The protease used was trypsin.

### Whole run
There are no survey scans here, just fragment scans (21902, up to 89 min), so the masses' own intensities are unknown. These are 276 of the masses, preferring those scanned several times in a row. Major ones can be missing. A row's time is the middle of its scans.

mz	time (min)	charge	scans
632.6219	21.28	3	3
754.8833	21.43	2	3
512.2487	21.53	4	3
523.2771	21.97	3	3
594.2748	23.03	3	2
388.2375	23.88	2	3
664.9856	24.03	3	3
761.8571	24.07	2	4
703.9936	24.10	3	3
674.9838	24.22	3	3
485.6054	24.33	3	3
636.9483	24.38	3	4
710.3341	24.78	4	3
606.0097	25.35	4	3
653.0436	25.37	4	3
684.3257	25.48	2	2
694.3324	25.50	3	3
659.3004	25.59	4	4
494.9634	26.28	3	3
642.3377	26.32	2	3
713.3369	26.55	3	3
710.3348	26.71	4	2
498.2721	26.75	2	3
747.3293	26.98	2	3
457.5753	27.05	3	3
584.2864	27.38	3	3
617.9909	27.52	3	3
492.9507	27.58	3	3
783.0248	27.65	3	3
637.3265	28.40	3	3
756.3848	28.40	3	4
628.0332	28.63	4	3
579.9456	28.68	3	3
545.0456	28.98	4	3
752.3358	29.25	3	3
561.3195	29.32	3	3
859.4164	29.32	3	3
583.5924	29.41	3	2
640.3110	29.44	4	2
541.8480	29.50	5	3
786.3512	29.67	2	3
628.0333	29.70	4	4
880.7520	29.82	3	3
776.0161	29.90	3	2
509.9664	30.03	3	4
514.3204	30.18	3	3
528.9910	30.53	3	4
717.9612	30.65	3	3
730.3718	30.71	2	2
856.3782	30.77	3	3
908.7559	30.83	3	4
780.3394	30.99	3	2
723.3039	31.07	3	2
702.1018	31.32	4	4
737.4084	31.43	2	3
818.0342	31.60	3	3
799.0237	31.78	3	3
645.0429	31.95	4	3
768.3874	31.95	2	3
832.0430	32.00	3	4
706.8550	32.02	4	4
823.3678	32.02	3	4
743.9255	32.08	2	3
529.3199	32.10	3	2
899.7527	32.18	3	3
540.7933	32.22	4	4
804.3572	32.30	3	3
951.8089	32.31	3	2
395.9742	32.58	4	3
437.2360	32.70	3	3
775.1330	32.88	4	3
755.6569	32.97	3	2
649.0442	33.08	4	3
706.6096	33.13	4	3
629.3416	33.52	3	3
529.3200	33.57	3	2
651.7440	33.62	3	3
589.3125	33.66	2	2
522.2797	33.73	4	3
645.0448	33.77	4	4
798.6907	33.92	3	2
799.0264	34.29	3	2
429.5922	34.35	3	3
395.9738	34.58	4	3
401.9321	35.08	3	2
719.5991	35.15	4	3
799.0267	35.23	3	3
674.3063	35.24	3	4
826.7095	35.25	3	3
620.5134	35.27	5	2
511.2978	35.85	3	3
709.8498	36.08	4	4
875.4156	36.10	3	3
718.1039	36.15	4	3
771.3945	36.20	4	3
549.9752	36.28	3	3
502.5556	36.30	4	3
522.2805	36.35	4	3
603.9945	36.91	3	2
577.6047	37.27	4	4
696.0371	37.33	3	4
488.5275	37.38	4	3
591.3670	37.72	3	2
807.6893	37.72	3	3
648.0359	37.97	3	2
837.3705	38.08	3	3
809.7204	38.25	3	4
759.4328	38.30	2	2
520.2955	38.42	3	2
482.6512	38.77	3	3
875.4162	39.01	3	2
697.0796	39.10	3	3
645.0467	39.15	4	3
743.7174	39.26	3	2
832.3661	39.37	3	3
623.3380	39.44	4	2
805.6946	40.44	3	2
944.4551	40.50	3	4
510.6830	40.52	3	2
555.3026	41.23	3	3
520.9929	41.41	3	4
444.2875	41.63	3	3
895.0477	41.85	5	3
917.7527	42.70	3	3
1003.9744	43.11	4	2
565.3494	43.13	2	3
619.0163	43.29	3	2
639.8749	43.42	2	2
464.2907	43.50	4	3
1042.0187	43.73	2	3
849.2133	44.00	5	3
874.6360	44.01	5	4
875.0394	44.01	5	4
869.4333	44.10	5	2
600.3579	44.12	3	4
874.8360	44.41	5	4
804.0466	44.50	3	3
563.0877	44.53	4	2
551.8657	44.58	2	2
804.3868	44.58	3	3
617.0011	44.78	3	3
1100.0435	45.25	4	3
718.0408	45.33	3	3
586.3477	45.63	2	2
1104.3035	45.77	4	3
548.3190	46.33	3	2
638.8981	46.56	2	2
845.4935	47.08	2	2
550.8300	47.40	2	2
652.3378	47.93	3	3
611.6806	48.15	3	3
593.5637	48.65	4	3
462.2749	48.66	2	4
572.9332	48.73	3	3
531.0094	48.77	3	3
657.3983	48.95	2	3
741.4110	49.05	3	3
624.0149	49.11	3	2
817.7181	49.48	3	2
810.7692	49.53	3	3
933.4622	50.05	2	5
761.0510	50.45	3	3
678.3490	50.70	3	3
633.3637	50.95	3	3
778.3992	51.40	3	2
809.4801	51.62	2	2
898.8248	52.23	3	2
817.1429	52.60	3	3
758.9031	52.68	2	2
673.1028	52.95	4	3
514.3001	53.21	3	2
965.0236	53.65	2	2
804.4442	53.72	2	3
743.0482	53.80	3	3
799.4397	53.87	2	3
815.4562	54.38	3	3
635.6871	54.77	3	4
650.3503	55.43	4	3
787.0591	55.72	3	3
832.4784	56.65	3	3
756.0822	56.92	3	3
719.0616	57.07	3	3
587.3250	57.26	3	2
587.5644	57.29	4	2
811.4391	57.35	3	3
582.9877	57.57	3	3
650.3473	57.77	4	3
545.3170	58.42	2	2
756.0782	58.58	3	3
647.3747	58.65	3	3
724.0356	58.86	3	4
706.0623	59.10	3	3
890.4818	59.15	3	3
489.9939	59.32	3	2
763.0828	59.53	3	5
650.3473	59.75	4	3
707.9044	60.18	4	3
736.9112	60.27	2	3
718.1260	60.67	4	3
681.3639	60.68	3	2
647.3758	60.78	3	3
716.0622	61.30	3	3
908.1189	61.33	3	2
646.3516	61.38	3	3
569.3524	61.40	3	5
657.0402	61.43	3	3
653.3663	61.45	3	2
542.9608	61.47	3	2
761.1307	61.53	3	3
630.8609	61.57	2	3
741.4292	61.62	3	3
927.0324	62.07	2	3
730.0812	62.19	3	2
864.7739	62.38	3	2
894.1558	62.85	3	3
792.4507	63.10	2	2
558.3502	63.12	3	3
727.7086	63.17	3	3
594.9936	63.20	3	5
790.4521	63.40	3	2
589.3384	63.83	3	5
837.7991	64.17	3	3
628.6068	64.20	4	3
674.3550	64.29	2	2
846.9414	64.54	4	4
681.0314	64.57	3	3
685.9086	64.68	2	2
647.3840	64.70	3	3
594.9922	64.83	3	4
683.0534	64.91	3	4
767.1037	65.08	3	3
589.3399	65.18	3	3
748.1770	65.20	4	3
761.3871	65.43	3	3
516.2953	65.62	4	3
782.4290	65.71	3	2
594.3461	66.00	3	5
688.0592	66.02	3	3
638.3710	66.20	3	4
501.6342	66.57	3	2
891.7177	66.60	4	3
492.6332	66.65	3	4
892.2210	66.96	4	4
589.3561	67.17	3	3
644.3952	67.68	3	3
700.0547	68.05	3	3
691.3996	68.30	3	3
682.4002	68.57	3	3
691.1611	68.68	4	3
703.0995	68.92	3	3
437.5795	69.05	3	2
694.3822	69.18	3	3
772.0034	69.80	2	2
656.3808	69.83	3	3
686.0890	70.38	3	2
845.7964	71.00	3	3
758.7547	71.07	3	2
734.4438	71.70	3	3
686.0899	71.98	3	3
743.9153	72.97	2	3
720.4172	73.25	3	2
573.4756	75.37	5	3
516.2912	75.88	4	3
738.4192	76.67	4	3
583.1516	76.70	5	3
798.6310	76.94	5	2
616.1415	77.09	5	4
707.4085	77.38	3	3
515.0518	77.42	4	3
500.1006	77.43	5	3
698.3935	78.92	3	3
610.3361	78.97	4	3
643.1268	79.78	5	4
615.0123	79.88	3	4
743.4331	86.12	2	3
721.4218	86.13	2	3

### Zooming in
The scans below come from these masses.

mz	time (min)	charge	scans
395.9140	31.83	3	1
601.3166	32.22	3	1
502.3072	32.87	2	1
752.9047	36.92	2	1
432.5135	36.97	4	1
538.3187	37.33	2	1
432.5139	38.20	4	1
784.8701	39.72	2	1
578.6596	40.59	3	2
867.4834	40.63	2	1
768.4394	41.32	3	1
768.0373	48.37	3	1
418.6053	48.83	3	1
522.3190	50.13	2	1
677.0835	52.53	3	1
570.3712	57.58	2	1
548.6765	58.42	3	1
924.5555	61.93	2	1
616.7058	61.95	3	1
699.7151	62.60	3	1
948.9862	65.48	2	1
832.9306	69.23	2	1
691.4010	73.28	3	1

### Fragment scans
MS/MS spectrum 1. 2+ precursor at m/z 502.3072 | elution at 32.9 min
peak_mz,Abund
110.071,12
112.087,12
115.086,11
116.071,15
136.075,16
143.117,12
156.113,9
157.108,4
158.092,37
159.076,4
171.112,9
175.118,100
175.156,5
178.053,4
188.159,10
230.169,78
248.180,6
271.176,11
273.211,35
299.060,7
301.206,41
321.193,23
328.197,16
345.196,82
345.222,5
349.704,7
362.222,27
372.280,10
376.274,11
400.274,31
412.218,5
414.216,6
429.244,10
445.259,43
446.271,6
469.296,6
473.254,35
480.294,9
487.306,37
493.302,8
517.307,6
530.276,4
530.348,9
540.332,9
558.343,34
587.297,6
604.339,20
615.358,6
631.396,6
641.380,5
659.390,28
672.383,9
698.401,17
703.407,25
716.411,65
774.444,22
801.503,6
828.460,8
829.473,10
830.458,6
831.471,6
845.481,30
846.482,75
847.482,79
Annotated peaks:
y1	175.12
intact tag	230.17
b6	716.41
b1	301.21
y1-NH3	158.09
b3	487.31
a1	273.21
b4	558.34
b2	400.27
b5	659.39
y7	703.41
y6	604.34
b6-H2O	698.40
y3-NH3	328.20
Imm-R-NH3	112.09
internal GL-CO	143.12
y2-NH3	271.18
y4-NH3	429.24
a2	372.28
internal GL	171.11
b4-H2O	540.33
a4	530.35
precursor-H2O(2+)	493.30
b3-H2O	469.30
a5	631.40
y4	446.27
y5	517.31
y3	345.22
b5-H2O	641.38
internal SA	159.08
y1-H2O	157.11
Call: [TMT6plex]-AVSATGLR
How sure: 99%

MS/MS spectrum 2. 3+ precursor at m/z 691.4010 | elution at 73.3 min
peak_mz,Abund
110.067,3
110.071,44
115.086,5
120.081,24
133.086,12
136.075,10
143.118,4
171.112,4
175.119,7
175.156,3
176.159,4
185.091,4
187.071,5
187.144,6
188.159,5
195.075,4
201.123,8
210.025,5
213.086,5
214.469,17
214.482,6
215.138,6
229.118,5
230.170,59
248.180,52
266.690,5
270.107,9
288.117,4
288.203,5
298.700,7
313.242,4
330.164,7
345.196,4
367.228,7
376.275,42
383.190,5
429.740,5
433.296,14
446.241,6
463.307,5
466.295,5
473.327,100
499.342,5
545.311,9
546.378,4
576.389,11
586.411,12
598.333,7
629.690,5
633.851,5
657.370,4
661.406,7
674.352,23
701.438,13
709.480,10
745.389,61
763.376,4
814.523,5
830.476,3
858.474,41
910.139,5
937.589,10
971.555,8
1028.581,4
Annotated peaks:
y2	473.33
b5	745.39
intact tag	230.17
y1	376.28
b6	858.47
b4	674.35
y4	701.44
y3	586.41
internal GET-H2O	270.11
b3	545.31
b7	971.56
internal VE-CO	201.12
internal TLD	330.16
b2	446.24
internal TL-CO	187.14
internal TL	215.14
internal GE	187.07
y5	814.52
internal VE	229.12
internal GET	288.12
b8	1028.58
internal LG	171.11
internal LG-CO	143.12
a6	830.48
Call: [TMT6plex]-ESVEAILGETLDLPK[TMT6plex]
How sure: 99%

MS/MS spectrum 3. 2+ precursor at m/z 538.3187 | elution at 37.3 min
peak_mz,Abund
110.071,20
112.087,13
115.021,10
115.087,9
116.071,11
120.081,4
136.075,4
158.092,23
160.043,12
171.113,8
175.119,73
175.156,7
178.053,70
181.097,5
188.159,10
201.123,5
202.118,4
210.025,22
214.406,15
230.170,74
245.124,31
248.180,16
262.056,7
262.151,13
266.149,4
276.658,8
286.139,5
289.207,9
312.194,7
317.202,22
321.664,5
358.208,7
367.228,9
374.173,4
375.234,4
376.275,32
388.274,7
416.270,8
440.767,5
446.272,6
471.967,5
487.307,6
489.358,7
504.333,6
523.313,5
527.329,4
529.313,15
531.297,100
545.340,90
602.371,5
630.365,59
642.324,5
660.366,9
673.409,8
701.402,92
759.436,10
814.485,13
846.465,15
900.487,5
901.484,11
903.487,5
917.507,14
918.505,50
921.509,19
Annotated peaks:
b3	531.30
b5	701.40
y5	545.34
intact tag	230.17
y1	175.12
b4	630.37
y2-NH3	245.12
y1-NH3	158.09
b1	317.20
precursor-H2O(2+)	529.31
y2	262.15
Imm-R-NH3	112.09
b6	814.49
y7	759.44
y6	660.37
a1	289.21
internal VA	171.11
b2	416.27
a5	673.41
y3-NH3	358.21
a2	388.27
y4	446.27
internal DVA	286.14
a4	602.37
internal IS	201.12
y3	375.23
y5-H2O	527.33
Call: [TMT6plex]-SVDVAISR
How sure: 99%

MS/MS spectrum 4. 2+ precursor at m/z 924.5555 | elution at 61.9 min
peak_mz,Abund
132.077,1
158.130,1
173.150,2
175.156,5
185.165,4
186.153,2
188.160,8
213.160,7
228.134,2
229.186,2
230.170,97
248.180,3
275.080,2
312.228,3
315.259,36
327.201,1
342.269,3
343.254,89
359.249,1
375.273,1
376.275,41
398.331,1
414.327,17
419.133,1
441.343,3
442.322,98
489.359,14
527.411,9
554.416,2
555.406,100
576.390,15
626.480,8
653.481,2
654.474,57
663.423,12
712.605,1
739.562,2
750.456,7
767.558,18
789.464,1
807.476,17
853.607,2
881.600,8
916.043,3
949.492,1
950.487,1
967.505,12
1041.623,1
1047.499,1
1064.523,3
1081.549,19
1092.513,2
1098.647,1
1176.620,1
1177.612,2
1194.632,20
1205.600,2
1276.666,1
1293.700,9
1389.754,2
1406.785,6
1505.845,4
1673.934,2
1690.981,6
Annotated peaks:
b3	555.41
b2	442.32
intact tag	230.17
b1	343.25
b4	654.47
y1	376.28
a1	315.26
y9	1194.63
y8	1081.55
b5	767.56
y6	807.48
a2	414.33
y3	576.39
y2	489.36
y4	663.42
y7	967.51
a3	527.41
y10	1293.70
b6	881.60
a4	626.48
y5	750.46
internal VL	213.16
y11	1406.79
internal VL-CO	185.17
y12	1505.85
precursor-NH3(2+)	916.04
y8-NH3	1064.52
internal VLV	312.23
internal NC[Carbamidomethyl]	275.08
a5	739.56
a6	853.61
y9-NH3	1177.61
internal LN	228.13
y11-NH3	1389.75
y6-H2O	789.46
b7	1041.62
b8	1098.65
internal VLN	327.20
y9-H2O	1176.62
y10-NH3	1276.67
y1-NH3	359.25
internal NC[Carbamidomethyl]GS	419.13
y7-NH3	950.49
y7-H2O	949.49
Call: [TMT6plex]-LVLVLNC[Carbamidomethyl]GSSSLK[TMT6plex]
How sure: 99%

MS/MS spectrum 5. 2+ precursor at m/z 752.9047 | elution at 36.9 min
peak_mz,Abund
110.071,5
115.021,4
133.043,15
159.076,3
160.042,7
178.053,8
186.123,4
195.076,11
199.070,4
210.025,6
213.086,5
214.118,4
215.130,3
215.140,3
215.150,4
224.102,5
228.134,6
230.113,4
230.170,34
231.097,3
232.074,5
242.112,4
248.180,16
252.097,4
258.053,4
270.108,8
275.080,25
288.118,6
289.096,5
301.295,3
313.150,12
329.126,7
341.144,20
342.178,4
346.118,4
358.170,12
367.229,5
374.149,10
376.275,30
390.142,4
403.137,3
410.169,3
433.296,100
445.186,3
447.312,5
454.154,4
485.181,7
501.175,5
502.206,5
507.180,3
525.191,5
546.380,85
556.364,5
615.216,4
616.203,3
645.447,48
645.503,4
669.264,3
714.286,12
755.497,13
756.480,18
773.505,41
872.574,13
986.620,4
Annotated peaks:
y2	433.30
y3	546.38
y4	645.45
y5	773.51
intact tag	230.17
y1	376.28
internal C[Carbamidomethyl]N	275.08
b4-H2O	341.14
y5-NH3	756.48
Imm-C(cam)	133.04
y6	872.57
b7-H2O	714.29
internal C[Carbamidomethyl]NV	374.15
b3-H2O	270.11
internal VQ	228.13
b3	288.12
internal C[Carbamidomethyl]NVQ	502.21
b5-H2O	501.18
b2-H2O	213.09
internal AC[Carbamidomethyl]	232.07
internal GAC[Carbamidomethyl]	289.10
y7	986.62
internal AC[Carbamidomethyl]N	346.12
internal NV-CO	186.12
internal TGAC[Carbamidomethyl]	390.14
internal TGA	230.11
b6-H2O	615.22
internal NV	214.12
internal NVQ	342.18
b6-NH3	616.20
internal GAC[Carbamidomethyl]N	403.14
internal AC[Carbamidomethyl]NV	445.19
b2	231.10
internal TG	159.08
Call: ETGAC[Carbamidomethyl]NVQVIGK[TMT6plex]
How sure: 99%

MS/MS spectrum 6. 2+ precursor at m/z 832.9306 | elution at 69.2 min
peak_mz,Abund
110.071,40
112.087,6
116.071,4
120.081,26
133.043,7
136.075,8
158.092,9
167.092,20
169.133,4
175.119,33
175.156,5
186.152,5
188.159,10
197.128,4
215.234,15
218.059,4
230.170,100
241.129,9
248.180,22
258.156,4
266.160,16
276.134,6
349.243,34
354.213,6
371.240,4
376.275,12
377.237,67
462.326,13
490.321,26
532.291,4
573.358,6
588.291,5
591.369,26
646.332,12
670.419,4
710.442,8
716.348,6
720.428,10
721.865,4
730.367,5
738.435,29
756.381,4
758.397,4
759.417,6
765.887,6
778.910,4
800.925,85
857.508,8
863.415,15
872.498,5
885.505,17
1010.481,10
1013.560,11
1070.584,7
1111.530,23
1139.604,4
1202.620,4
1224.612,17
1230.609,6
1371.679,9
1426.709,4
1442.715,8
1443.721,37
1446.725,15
Annotated peaks:
intact tag	230.17
precursor-CH4SO(2+)	800.93
b1	377.24
a1	349.24
y1	175.12
b4	738.44
b3	591.37
Imm-F	120.08
b2	490.32
y9-CH4SO	1111.53
y10-CH4SO	1224.61
b5	885.51
y7-CH4SO	863.42
a2	462.33
b6	1013.56
b4-H2O	720.43
y8-CH4SO	1010.48
y1-NH3	158.09
a4	710.44
a5	857.51
Imm-C(cam)	133.04
b7	1070.58
b3-H2O	573.36
y6-CH4SO	716.35
Imm-R-NH3	112.09
b8	1230.61
y5-CH4SO	588.29
y2-CH4SO	258.16
a8	1202.62
y3-CH4SO	371.24
Call: [TMT6plex]-FITFFQGC[Carbamidomethyl]LM[Oxidation]R
How sure: 99%

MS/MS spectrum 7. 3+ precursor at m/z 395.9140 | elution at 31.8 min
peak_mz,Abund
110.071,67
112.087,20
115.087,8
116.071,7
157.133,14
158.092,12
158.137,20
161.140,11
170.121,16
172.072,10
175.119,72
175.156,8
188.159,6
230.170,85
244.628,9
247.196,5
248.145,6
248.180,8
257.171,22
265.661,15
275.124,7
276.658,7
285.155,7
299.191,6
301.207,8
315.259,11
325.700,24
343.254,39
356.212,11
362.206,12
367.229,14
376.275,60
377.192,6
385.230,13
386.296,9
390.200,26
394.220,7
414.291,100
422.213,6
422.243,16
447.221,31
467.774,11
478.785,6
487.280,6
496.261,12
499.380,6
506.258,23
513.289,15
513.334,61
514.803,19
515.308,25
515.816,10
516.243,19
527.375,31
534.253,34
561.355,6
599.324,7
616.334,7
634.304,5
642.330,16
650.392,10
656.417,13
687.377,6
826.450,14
Annotated peaks:
b2	414.29
intact tag	230.17
y1	175.12
b1	343.25
b3	527.38
Imm-R-NH3	112.09
y7(2+)	422.24
y5-NH3	642.33
y4(2+)	265.66
y4-NH3	513.29
y7-NH3	826.45
b4	656.42
y3-NH3	385.23
y1-NH3	158.09
a1	315.26
a2	386.30
a3	499.38
Call: [TMT6plex]-IAIEQARR
How sure: 99%

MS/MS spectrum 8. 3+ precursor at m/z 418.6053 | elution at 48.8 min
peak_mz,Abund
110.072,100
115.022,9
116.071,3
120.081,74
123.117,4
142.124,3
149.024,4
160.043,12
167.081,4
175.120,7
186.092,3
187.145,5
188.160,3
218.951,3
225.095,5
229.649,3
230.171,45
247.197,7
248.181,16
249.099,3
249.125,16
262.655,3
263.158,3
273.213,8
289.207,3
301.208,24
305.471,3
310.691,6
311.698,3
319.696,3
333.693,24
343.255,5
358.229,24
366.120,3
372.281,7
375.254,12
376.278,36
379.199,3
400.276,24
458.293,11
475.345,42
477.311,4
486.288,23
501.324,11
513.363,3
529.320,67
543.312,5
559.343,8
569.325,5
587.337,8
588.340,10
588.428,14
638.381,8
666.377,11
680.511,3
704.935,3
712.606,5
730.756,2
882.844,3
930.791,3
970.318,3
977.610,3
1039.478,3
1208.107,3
Annotated peaks:
Imm-H	110.07
b3	529.32
intact tag	230.17
y2	475.35
y1	376.28
b1	301.21
b2	400.28
b4(2+)	333.69
y3	588.43
a3	501.32
b4	666.38
a1	273.21
a4	638.38
a2	372.28
Call: [TMT6plex]-AVEHLVK[TMT6plex]
How sure: 99%

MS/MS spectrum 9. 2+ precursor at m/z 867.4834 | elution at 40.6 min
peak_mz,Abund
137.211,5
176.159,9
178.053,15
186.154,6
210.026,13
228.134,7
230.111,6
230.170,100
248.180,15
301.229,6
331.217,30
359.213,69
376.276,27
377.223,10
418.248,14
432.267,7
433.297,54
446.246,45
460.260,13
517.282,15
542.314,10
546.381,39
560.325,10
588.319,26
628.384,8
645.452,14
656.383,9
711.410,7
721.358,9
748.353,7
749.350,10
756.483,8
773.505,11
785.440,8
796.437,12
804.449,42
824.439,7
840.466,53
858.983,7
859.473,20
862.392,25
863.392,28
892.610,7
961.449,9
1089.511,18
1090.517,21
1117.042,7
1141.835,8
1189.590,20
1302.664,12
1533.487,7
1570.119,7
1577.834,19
Against scan 5, the neutral mass is about 229.16 Da heavier. The peaks in common include that scan's y1, y2, y3, y4 and y5. Shifted by that mass: scan 5's b2 to 460.26, b3 to 517.28.
Annotated peaks:
intact tag	230.17
b1	359.21
y2	433.30
y3	546.38
a1	331.22
y1	376.28
b4	588.32
b6	862.39
b8 M+1	1090.52
b8	1089.51
b3	517.28
y4	645.45
b2	460.26
y5	773.51
a4	560.33
y5-NH3	756.48
a2	432.27
b5	748.35
internal TGA	230.11
Call: [TMT6plex]-ETGAC[Carbamidomethyl]NVQVIGK[TMT6plex]
How sure: 99%

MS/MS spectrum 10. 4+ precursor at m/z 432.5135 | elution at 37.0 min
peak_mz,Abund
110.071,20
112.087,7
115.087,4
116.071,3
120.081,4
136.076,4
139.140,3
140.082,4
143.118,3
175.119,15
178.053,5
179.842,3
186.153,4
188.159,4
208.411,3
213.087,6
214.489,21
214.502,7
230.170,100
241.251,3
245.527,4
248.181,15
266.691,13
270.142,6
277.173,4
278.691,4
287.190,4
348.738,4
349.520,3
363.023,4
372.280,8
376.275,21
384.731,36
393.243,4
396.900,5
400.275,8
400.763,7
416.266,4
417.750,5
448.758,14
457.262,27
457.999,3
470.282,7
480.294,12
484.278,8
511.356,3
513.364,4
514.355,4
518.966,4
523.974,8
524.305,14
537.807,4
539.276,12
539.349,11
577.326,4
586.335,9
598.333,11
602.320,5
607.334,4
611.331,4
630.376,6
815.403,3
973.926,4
Annotated peaks:
intact tag	230.17
b5(2+)	384.73
y1	376.28
b6(2+)	448.76
y2(2+)	266.69
y6(2+)	480.29
b9(2+)	598.33
b3-NH3	539.35
y8(2+)	586.34
a2	372.28
b7(2+)	484.28
b2	400.28
Imm-R-NH3	112.09
y3-NH3	630.38
y7(2+)	537.81
y5(2+)	416.27
y8-H2O(2+)	577.33
b3(2+)	278.69
b1	287.19
Call: [TMT6plex]-GIRPDQALDRK[TMT6plex]
How sure: 99%

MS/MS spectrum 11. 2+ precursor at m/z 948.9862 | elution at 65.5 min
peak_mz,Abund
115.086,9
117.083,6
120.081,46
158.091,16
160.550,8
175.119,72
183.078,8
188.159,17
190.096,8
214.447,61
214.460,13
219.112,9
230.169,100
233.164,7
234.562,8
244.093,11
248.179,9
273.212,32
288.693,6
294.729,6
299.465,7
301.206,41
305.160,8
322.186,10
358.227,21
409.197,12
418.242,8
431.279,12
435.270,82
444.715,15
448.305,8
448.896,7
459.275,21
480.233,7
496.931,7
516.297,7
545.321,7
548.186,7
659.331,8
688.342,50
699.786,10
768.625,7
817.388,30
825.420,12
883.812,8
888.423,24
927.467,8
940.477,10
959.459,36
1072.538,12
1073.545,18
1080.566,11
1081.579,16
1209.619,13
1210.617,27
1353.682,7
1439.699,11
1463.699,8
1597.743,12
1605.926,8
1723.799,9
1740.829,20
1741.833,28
Annotated peaks:
intact tag	230.17
y3	435.27
y1	175.12
b6	688.34
Imm-F	120.08
b1	301.21
b9	959.46
a1	273.21
b7	817.39
b8	888.42
b3	459.28
b2	358.23
y1-NH3	158.09
y11	1209.62
a3	431.28
y7	825.42
b10	1072.54
internal AGD	244.09
y2	322.19
precursor-NH3(2+)	940.48
internal FA	219.11
y3-NH3	418.24
y2-NH3	305.16
b4	516.30
Call: [TMT6plex]-AGTGGDEAALFAGDLFR
How sure: 99%

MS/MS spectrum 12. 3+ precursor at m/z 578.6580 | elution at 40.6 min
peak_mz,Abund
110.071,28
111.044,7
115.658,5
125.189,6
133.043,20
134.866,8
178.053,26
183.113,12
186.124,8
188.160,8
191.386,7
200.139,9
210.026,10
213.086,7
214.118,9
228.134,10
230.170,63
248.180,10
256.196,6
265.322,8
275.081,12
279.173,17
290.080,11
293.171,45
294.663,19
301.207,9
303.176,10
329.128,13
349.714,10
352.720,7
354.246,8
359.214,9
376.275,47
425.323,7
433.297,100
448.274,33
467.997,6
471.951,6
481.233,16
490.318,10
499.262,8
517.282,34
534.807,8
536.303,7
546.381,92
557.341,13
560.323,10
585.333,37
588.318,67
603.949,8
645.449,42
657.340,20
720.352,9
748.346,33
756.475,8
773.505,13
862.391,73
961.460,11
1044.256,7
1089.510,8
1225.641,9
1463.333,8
The same neutral mass as scan 9, in a different charge state and at about the same time. Shared peaks include scan 9's b5, b6, b8, y1, y2, y3, y4 and y5.
Annotated peaks:
y2	433.30
y3	546.38
b6	862.39
b4	588.32
intact tag	230.17
y1	376.28
y4	645.45
b3	517.28
b5	748.35
Imm-C(cam)	133.04
y5	773.51
internal C[Carbamidomethyl]N	275.08
b7	961.46
a4	560.32
internal VQ	228.13
internal NV	214.12
internal VQ-CO	200.14
a5	720.35
b1	359.21
internal NV-CO	186.12
y5-NH3	756.48
b8	1089.51
Call: [TMT6plex]-ETGAC[Carbamidomethyl]NVQVIGK[TMT6plex]
How sure: 99%

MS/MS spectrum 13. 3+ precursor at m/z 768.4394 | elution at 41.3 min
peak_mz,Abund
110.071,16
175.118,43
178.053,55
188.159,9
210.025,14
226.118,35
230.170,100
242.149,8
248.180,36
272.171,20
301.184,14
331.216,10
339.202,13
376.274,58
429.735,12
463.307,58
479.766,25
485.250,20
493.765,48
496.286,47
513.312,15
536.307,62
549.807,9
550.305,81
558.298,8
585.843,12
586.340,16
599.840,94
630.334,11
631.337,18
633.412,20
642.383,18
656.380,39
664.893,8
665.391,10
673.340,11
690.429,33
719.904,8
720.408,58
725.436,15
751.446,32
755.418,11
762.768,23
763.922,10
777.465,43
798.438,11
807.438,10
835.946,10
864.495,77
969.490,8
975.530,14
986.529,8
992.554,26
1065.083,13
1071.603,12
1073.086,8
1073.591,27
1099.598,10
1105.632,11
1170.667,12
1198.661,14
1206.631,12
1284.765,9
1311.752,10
Annotated peaks:
intact tag	230.17
b9(2+)	599.84
b8(2+)	550.31
y7	864.50
b11(2+)	720.41
y2	463.31
y1	376.27
b7(2+)	493.77
y6	777.47
b10(2+)	656.38
y5	690.43
y8	992.55
precursor-NH3(3+)	762.77
b7-NH3(2+)	485.25
y4	633.41
y8-NH3	975.53
b4(2+)	301.18
b9	1198.66
b6(2+)	429.74
a8	1071.60
b13-H2O(2+)	798.44
y9	1105.63
b12-NH3(2+)	755.42
b13(2+)	807.44
b14(2+)	835.95
b10	1311.75
b8	1099.60
b12(2+)	763.92
internal QI	242.15
b7	986.53
b7-NH3	969.49
Call: [TMT6plex]-GTGREQQIVIQSSGGLSK[TMT6plex]
How sure: 99%

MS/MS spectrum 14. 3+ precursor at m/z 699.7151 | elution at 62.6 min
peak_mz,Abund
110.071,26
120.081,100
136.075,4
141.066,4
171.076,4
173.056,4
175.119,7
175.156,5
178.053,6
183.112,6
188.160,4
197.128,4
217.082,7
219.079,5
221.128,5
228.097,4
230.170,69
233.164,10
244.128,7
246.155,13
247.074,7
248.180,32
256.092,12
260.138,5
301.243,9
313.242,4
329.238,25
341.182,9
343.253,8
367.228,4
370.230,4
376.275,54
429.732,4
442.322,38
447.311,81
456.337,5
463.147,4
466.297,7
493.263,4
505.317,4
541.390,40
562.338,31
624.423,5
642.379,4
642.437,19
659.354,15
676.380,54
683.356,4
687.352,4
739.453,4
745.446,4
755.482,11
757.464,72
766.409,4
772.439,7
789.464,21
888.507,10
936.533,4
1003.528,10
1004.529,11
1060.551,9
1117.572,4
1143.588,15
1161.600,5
Annotated peaks:
Imm-F	120.08
y2	447.31
b5	757.46
intact tag	230.17
y4	676.38
y1	376.28
b3	541.39
b2	442.32
y3	562.34
b1	329.24
y5	789.46
b4	642.44
b9-H2O	1143.59
y4-NH3	659.35
b7 M+1	1004.53
b7	1003.53
b6	888.51
a1	301.24
b8	1060.55
internal DM	247.07
y5-NH3	772.44
internal TD	217.08
b4-H2O	624.42
internal DM-CO	219.08
b9	1161.60
internal TDMD	463.15
b5-H2O	739.45
internal DG	173.06
y6	936.53
Call: [TMT6plex]-VIVTDMDGTFLNDAK[TMT6plex]
How sure: 99%

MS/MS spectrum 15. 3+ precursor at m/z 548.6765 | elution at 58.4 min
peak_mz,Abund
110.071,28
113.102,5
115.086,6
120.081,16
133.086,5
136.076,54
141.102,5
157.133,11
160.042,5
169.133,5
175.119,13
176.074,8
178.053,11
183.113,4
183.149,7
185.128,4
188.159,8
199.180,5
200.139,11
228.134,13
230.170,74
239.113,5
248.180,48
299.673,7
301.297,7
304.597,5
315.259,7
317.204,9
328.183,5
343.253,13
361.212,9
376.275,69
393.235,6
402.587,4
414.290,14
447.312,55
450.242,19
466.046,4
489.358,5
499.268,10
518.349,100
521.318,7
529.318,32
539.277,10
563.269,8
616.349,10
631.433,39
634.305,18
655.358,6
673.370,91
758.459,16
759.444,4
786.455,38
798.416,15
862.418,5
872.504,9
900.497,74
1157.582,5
Annotated peaks:
y3	518.35
b5	673.37
b7	900.50
intact tag	230.17
y1	376.28
y2	447.31
y4	631.43
b6	786.46
b3	529.32
a6	758.46
b2	414.29
internal LN	228.13
b1	343.25
internal IA-CO	157.13
internal LN-CO	200.14
b4	616.35
a7	872.50
a1	315.26
b5-H2O	655.36
internal IA	185.13
Call: [TMT6plex]-LADSGLNIIAAK[TMT6plex]
How sure: 99%

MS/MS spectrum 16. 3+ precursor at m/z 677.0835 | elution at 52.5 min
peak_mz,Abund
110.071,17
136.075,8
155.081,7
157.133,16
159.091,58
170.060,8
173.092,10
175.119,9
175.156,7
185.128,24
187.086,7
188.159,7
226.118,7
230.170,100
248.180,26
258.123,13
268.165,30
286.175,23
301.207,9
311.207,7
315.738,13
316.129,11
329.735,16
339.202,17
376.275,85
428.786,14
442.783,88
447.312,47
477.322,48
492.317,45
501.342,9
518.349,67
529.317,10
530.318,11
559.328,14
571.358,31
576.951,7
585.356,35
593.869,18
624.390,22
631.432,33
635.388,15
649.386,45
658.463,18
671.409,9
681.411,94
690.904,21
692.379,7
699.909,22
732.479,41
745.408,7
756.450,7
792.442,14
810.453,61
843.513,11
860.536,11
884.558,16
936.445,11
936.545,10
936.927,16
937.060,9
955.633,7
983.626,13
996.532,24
Annotated peaks:
intact tag	230.17
b4(2+)	442.78
y1	376.28
y3	518.35
Imm-W	159.09
y2	447.31
b5(2+)	492.32
b7(2+)	649.39
y5	732.48
b6(2+)	585.36
y4	631.43
internal TLA-H2O	268.17
internal LA	185.13
internal TLA	286.18
b8(2+)	699.91
b8-H2O(2+)	690.90
b2	658.46
b2(2+)	329.74
b4	884.56
internal LA-CO	157.13
b5	983.63
y6	860.54
y6-NH3	843.51
b1	301.21
precursor-NH3(3+)	671.41
a5	955.63
b9(2+)	756.45
Call: [TMT6plex]-AK[TMT6plex]PEVWQTLAAK[TMT6plex]
How sure: 99%

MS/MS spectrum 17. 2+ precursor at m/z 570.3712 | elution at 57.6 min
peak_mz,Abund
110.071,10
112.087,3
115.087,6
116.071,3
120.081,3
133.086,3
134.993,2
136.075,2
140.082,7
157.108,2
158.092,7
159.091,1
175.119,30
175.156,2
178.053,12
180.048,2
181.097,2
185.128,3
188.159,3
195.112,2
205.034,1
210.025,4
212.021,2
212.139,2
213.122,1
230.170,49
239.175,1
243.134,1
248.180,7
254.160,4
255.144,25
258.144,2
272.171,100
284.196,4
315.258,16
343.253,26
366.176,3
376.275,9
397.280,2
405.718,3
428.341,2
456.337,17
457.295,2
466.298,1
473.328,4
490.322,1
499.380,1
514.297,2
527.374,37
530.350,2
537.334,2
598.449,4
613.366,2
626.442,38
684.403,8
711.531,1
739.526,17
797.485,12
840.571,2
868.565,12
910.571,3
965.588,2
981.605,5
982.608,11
Annotated peaks:
y2	272.17
intact tag	230.17
b4	626.44
b3	527.37
y1	175.12
b1	343.25
y2-NH3	255.14
b5	739.53
b2	456.34
a1	315.26
b6	868.57
y7	797.49
y6	684.40
y1-NH3	158.09
a4	598.45
y2-H2O	254.16
internal IAV	284.20
Imm-R-NH3	112.09
internal IA	185.13
y1-H2O	157.11
a2	428.34
a6	840.57
y4	514.30
internal IAVL	397.28
y5	613.37
a3	499.38
internal LE	243.13
a5	711.53
Call: [TMT6plex]-IIAVLEPR
How sure: 65%
Not ruled out: [TMT6plex]-ILAVLEPR (confidence 35%)
The I/L forms fit the peaks equally well.

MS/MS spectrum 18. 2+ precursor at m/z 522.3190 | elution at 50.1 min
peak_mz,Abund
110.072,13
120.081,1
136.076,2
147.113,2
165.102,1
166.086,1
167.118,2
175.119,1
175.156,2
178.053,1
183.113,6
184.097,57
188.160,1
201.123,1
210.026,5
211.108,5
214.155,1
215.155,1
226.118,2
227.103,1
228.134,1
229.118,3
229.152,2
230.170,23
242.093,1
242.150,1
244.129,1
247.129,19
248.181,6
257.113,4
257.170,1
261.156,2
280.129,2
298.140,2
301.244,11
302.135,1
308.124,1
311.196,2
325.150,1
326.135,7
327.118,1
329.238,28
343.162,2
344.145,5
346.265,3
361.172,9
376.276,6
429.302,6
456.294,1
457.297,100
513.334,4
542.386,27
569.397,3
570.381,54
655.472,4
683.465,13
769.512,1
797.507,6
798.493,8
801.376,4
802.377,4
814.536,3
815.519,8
Annotated peaks: no ion series assigned
Call: no peptide assigned

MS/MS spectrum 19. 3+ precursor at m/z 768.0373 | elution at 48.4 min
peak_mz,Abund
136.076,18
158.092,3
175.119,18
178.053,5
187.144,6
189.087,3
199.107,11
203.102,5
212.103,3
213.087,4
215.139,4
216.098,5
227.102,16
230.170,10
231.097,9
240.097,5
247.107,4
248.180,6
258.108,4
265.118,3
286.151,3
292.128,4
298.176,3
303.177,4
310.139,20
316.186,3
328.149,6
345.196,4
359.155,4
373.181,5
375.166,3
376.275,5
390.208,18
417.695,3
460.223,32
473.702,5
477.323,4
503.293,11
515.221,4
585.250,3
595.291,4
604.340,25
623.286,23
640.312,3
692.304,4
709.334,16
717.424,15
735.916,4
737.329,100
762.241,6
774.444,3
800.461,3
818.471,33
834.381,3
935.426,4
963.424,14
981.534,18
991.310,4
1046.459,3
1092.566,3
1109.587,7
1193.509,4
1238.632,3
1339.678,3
Annotated peaks:
b4	737.33
y7	818.47
b2	460.22
y5	604.34
b3	623.29
internal PET-H2O	310.14
y8	981.53
Imm-Y	136.08
y3	390.21
y1	175.12
internal PE	227.10
a4	709.33
y6	717.42
b6	963.42
y4	503.29
internal PE-CO	199.11
intact tag	230.17
internal ET	231.10
y9	1109.59
internal TL-CO	187.14
internal PET	328.15
y3-NH3	373.18
internal ET-CO	203.10
internal EQ-H2O	240.10
internal SQ	216.10
y2	303.18
b8	1193.51
b1	345.20
internal QY	292.13
internal TL	215.14
internal YT-H2O	247.11
a3	595.29
a6	935.43
internal EQ	258.11
internal ET-H2O	213.09
internal TEQ	359.16
internal TLT-H2O	298.18
y1-NH3	158.09
y9-NH3	1092.57
internal YNP	375.17
b7-H2O	1046.46
y11	1339.68
internal YT	265.12
b5	834.38
internal TLT	316.19
internal PETEQ	585.25
y2-NH3	286.15
internal NP	212.10
y10	1238.63
y7-H2O	800.46
Call: [TMT6plex]-DDYNPETEQYTLTISQR
How sure: 99%

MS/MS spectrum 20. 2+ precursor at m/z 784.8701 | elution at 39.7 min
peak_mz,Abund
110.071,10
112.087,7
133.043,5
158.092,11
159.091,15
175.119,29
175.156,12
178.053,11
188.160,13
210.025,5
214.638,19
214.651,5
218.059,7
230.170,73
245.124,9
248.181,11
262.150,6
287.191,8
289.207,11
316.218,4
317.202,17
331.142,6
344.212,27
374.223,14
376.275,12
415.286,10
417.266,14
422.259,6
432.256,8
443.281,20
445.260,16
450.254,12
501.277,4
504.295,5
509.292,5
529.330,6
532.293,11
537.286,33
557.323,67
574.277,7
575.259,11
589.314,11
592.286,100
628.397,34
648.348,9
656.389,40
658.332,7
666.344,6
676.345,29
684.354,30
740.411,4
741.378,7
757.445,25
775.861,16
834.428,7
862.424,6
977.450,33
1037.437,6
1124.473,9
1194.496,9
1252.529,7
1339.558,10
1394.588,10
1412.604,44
Annotated peaks:
y5	592.29
intact tag	230.17
b8	977.45
y1	175.12
b6	676.35
b1	317.20
b3	445.26
precursor-H2O(2+)	775.86
Imm-W	159.09
a3	417.27
b2	374.22
y1-NH3	158.09
b5	589.31
y5-NH3	575.26
a1	289.21
b4	532.29
b10	1194.50
y10	1124.47
y2-NH3	245.12
a6	648.35
y4	432.26
y12	1252.53
y5-H2O	574.28
b6-H2O	658.33
a7	834.43
Imm-R-NH3	112.09
b7	862.42
y2	262.15
internal C[Carbamidomethyl]GL	331.14
y9	1037.44
Imm-C(cam)	133.04
a4	504.30
Call: [TMT6plex]-SGASGSWDC[Carbamidomethyl]GLSR
How sure: 99%

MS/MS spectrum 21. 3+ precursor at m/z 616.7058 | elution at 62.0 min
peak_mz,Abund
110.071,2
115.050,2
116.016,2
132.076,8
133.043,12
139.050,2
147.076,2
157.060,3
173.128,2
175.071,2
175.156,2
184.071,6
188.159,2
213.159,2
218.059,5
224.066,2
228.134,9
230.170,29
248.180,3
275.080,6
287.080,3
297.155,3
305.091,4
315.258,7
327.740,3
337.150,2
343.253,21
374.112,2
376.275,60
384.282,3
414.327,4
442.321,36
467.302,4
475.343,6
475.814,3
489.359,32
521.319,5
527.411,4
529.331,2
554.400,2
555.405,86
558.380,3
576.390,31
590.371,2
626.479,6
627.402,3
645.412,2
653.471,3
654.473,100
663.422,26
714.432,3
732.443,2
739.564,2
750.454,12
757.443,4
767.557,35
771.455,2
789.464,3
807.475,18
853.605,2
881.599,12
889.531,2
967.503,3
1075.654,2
The same neutral mass as scan 4, in a different charge state and at about the same time. Shared peaks include that scan's b6, y1, y2, y3, y4, y5, y6 and y7.
Annotated peaks:
b4	654.47
b3	555.41
y1	376.28
b2	442.32
b5	767.56
y2	489.36
y3	576.39
intact tag	230.17
y4	663.42
b1	343.25
y6	807.48
y5	750.45
b6	881.60
Imm-C(cam)	133.04
internal LN	228.13
a1	315.26
internal NC[Carbamidomethyl]	275.08
a4	626.48
internal C[Carbamidomethyl]G	218.06
internal C[Carbamidomethyl]GS	305.09
a3	527.41
a2	414.33
y7	967.50
y6-H2O	789.46
internal C[Carbamidomethyl]GS-H2O	287.08
internal SS-H2O	157.06
y3-H2O	558.38
y4-H2O	645.41
a5	739.56
internal VL	213.16
internal SS	175.07
a6	853.61
internal SS-CO	147.08
y5-H2O	732.44
Call: [TMT6plex]-LVLVLNC[Carbamidomethyl]GSSSLK[TMT6plex]
How sure: 99%

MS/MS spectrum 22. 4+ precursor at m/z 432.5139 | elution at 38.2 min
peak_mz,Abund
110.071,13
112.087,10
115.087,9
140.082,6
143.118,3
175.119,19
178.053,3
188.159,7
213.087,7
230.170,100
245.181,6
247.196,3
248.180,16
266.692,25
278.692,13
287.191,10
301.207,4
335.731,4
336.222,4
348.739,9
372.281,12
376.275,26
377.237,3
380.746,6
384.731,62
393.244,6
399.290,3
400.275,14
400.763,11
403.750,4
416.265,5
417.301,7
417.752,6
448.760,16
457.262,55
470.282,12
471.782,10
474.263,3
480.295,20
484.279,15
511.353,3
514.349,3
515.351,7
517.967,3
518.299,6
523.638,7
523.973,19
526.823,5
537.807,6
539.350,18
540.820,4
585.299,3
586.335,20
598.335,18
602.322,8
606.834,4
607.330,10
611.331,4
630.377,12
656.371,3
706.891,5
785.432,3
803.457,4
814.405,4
Same precursor as scan 10. The peaks in common include that scan's b7(2+), b9(2+), y1, y2(2+), y5(2+), y6(2+), y7(2+) and y8(2+).
Annotated peaks:
intact tag	230.17
b5(2+)	384.73
y1	376.28
y2(2+)	266.69
y6(2+)	480.30
y8(2+)	586.34
b3-NH3	539.35
b9(2+)	598.34
b6(2+)	448.76
b7(2+)	484.28
b2	400.28
b3(2+)	278.69
y3-NH3	630.38
a2	372.28
Imm-R-NH3	112.09
b1	287.19
y6-NH3(2+)	471.78
y2-NH3	515.35
internal PD	213.09
y7(2+)	537.81
y4(2+)	380.75
y5(2+)	416.27
b8(2+)	540.82
Call: [TMT6plex]-GIRPDQALDRK[TMT6plex]
How sure: 99%

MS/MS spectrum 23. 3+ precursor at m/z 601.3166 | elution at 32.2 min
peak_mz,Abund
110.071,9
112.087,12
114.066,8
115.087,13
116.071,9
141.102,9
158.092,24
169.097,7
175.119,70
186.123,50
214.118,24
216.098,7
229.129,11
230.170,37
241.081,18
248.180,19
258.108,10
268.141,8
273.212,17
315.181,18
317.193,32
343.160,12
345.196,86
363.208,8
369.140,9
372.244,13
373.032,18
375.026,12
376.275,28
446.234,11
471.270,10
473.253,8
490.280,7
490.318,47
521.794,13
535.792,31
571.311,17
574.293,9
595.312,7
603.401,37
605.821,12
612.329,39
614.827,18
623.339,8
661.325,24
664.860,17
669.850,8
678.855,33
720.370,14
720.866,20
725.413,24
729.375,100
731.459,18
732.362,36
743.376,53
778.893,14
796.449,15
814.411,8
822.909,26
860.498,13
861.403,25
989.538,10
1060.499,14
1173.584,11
Annotated peaks:
y13(2+)	729.38
b1	345.20
y1	175.12
b11(2+)	743.38
b3-NH3	612.33
intact tag	230.17
y7	732.36
b10(2+)	678.86
y3	317.19
b7(2+)	535.79
y8	861.40
b4-NH3	725.41
y6	661.33
y1-NH3	158.09
y13-NH3(2+)	720.87
b9(2+)	614.83
b3(2+)	315.18
b8(2+)	571.31
b5-NH3	796.45
y13-H2O(2+)	720.37
y10	1060.50
b12(2+)	778.89
b9-H2O(2+)	605.82
Imm-R-NH3	112.09
y2-NH3	229.13
y11	1173.58
y4	446.23
b6(2+)	471.27
internal QE	258.11
y5	574.29
b10-H2O(2+)	669.85
b4-NH3(2+)	363.21
b13(2+)	814.41
b2	473.25
precursor-H2O(3+)	595.31
internal SQ	216.10
Call: [TMT6plex]-DQRLAQEASQEAAR
How sure: 99%

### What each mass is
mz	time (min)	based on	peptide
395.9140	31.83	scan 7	[TMT6plex]-IAIEQARR
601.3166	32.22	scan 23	[TMT6plex]-DQRLAQEASQEAAR
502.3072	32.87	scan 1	[TMT6plex]-AVSATGLR
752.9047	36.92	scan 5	ETGAC[Carbamidomethyl]NVQVIGK[TMT6plex]
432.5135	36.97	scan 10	[TMT6plex]-GIRPDQALDRK[TMT6plex]
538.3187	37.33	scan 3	[TMT6plex]-SVDVAISR
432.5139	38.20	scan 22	[TMT6plex]-GIRPDQALDRK[TMT6plex]
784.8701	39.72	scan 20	[TMT6plex]-SGASGSWDC[Carbamidomethyl]GLSR
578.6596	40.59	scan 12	[TMT6plex]-ETGAC[Carbamidomethyl]NVQVIGK[TMT6plex]
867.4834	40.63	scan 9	[TMT6plex]-ETGAC[Carbamidomethyl]NVQVIGK[TMT6plex]
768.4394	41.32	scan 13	[TMT6plex]-GTGREQQIVIQSSGGLSK[TMT6plex]
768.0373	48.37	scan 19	[TMT6plex]-DDYNPETEQYTLTISQR
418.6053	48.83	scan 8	[TMT6plex]-AVEHLVK[TMT6plex]
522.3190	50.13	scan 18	unknown
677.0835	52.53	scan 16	[TMT6plex]-AK[TMT6plex]PEVWQTLAAK[TMT6plex]
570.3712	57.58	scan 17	[TMT6plex]-IIAVLEPR (I or L uncertain)
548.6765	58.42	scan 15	[TMT6plex]-LADSGLNIIAAK[TMT6plex]
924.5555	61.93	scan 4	[TMT6plex]-LVLVLNC[Carbamidomethyl]GSSSLK[TMT6plex]
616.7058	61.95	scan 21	[TMT6plex]-LVLVLNC[Carbamidomethyl]GSSSLK[TMT6plex]
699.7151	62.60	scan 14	[TMT6plex]-VIVTDMDGTFLNDAK[TMT6plex]
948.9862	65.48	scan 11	[TMT6plex]-AGTGGDEAALFAGDLFR
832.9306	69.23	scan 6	[TMT6plex]-FITFFQGC[Carbamidomethyl]LM[Oxidation]R
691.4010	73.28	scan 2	[TMT6plex]-ESVEAILGETLDLPK[TMT6plex]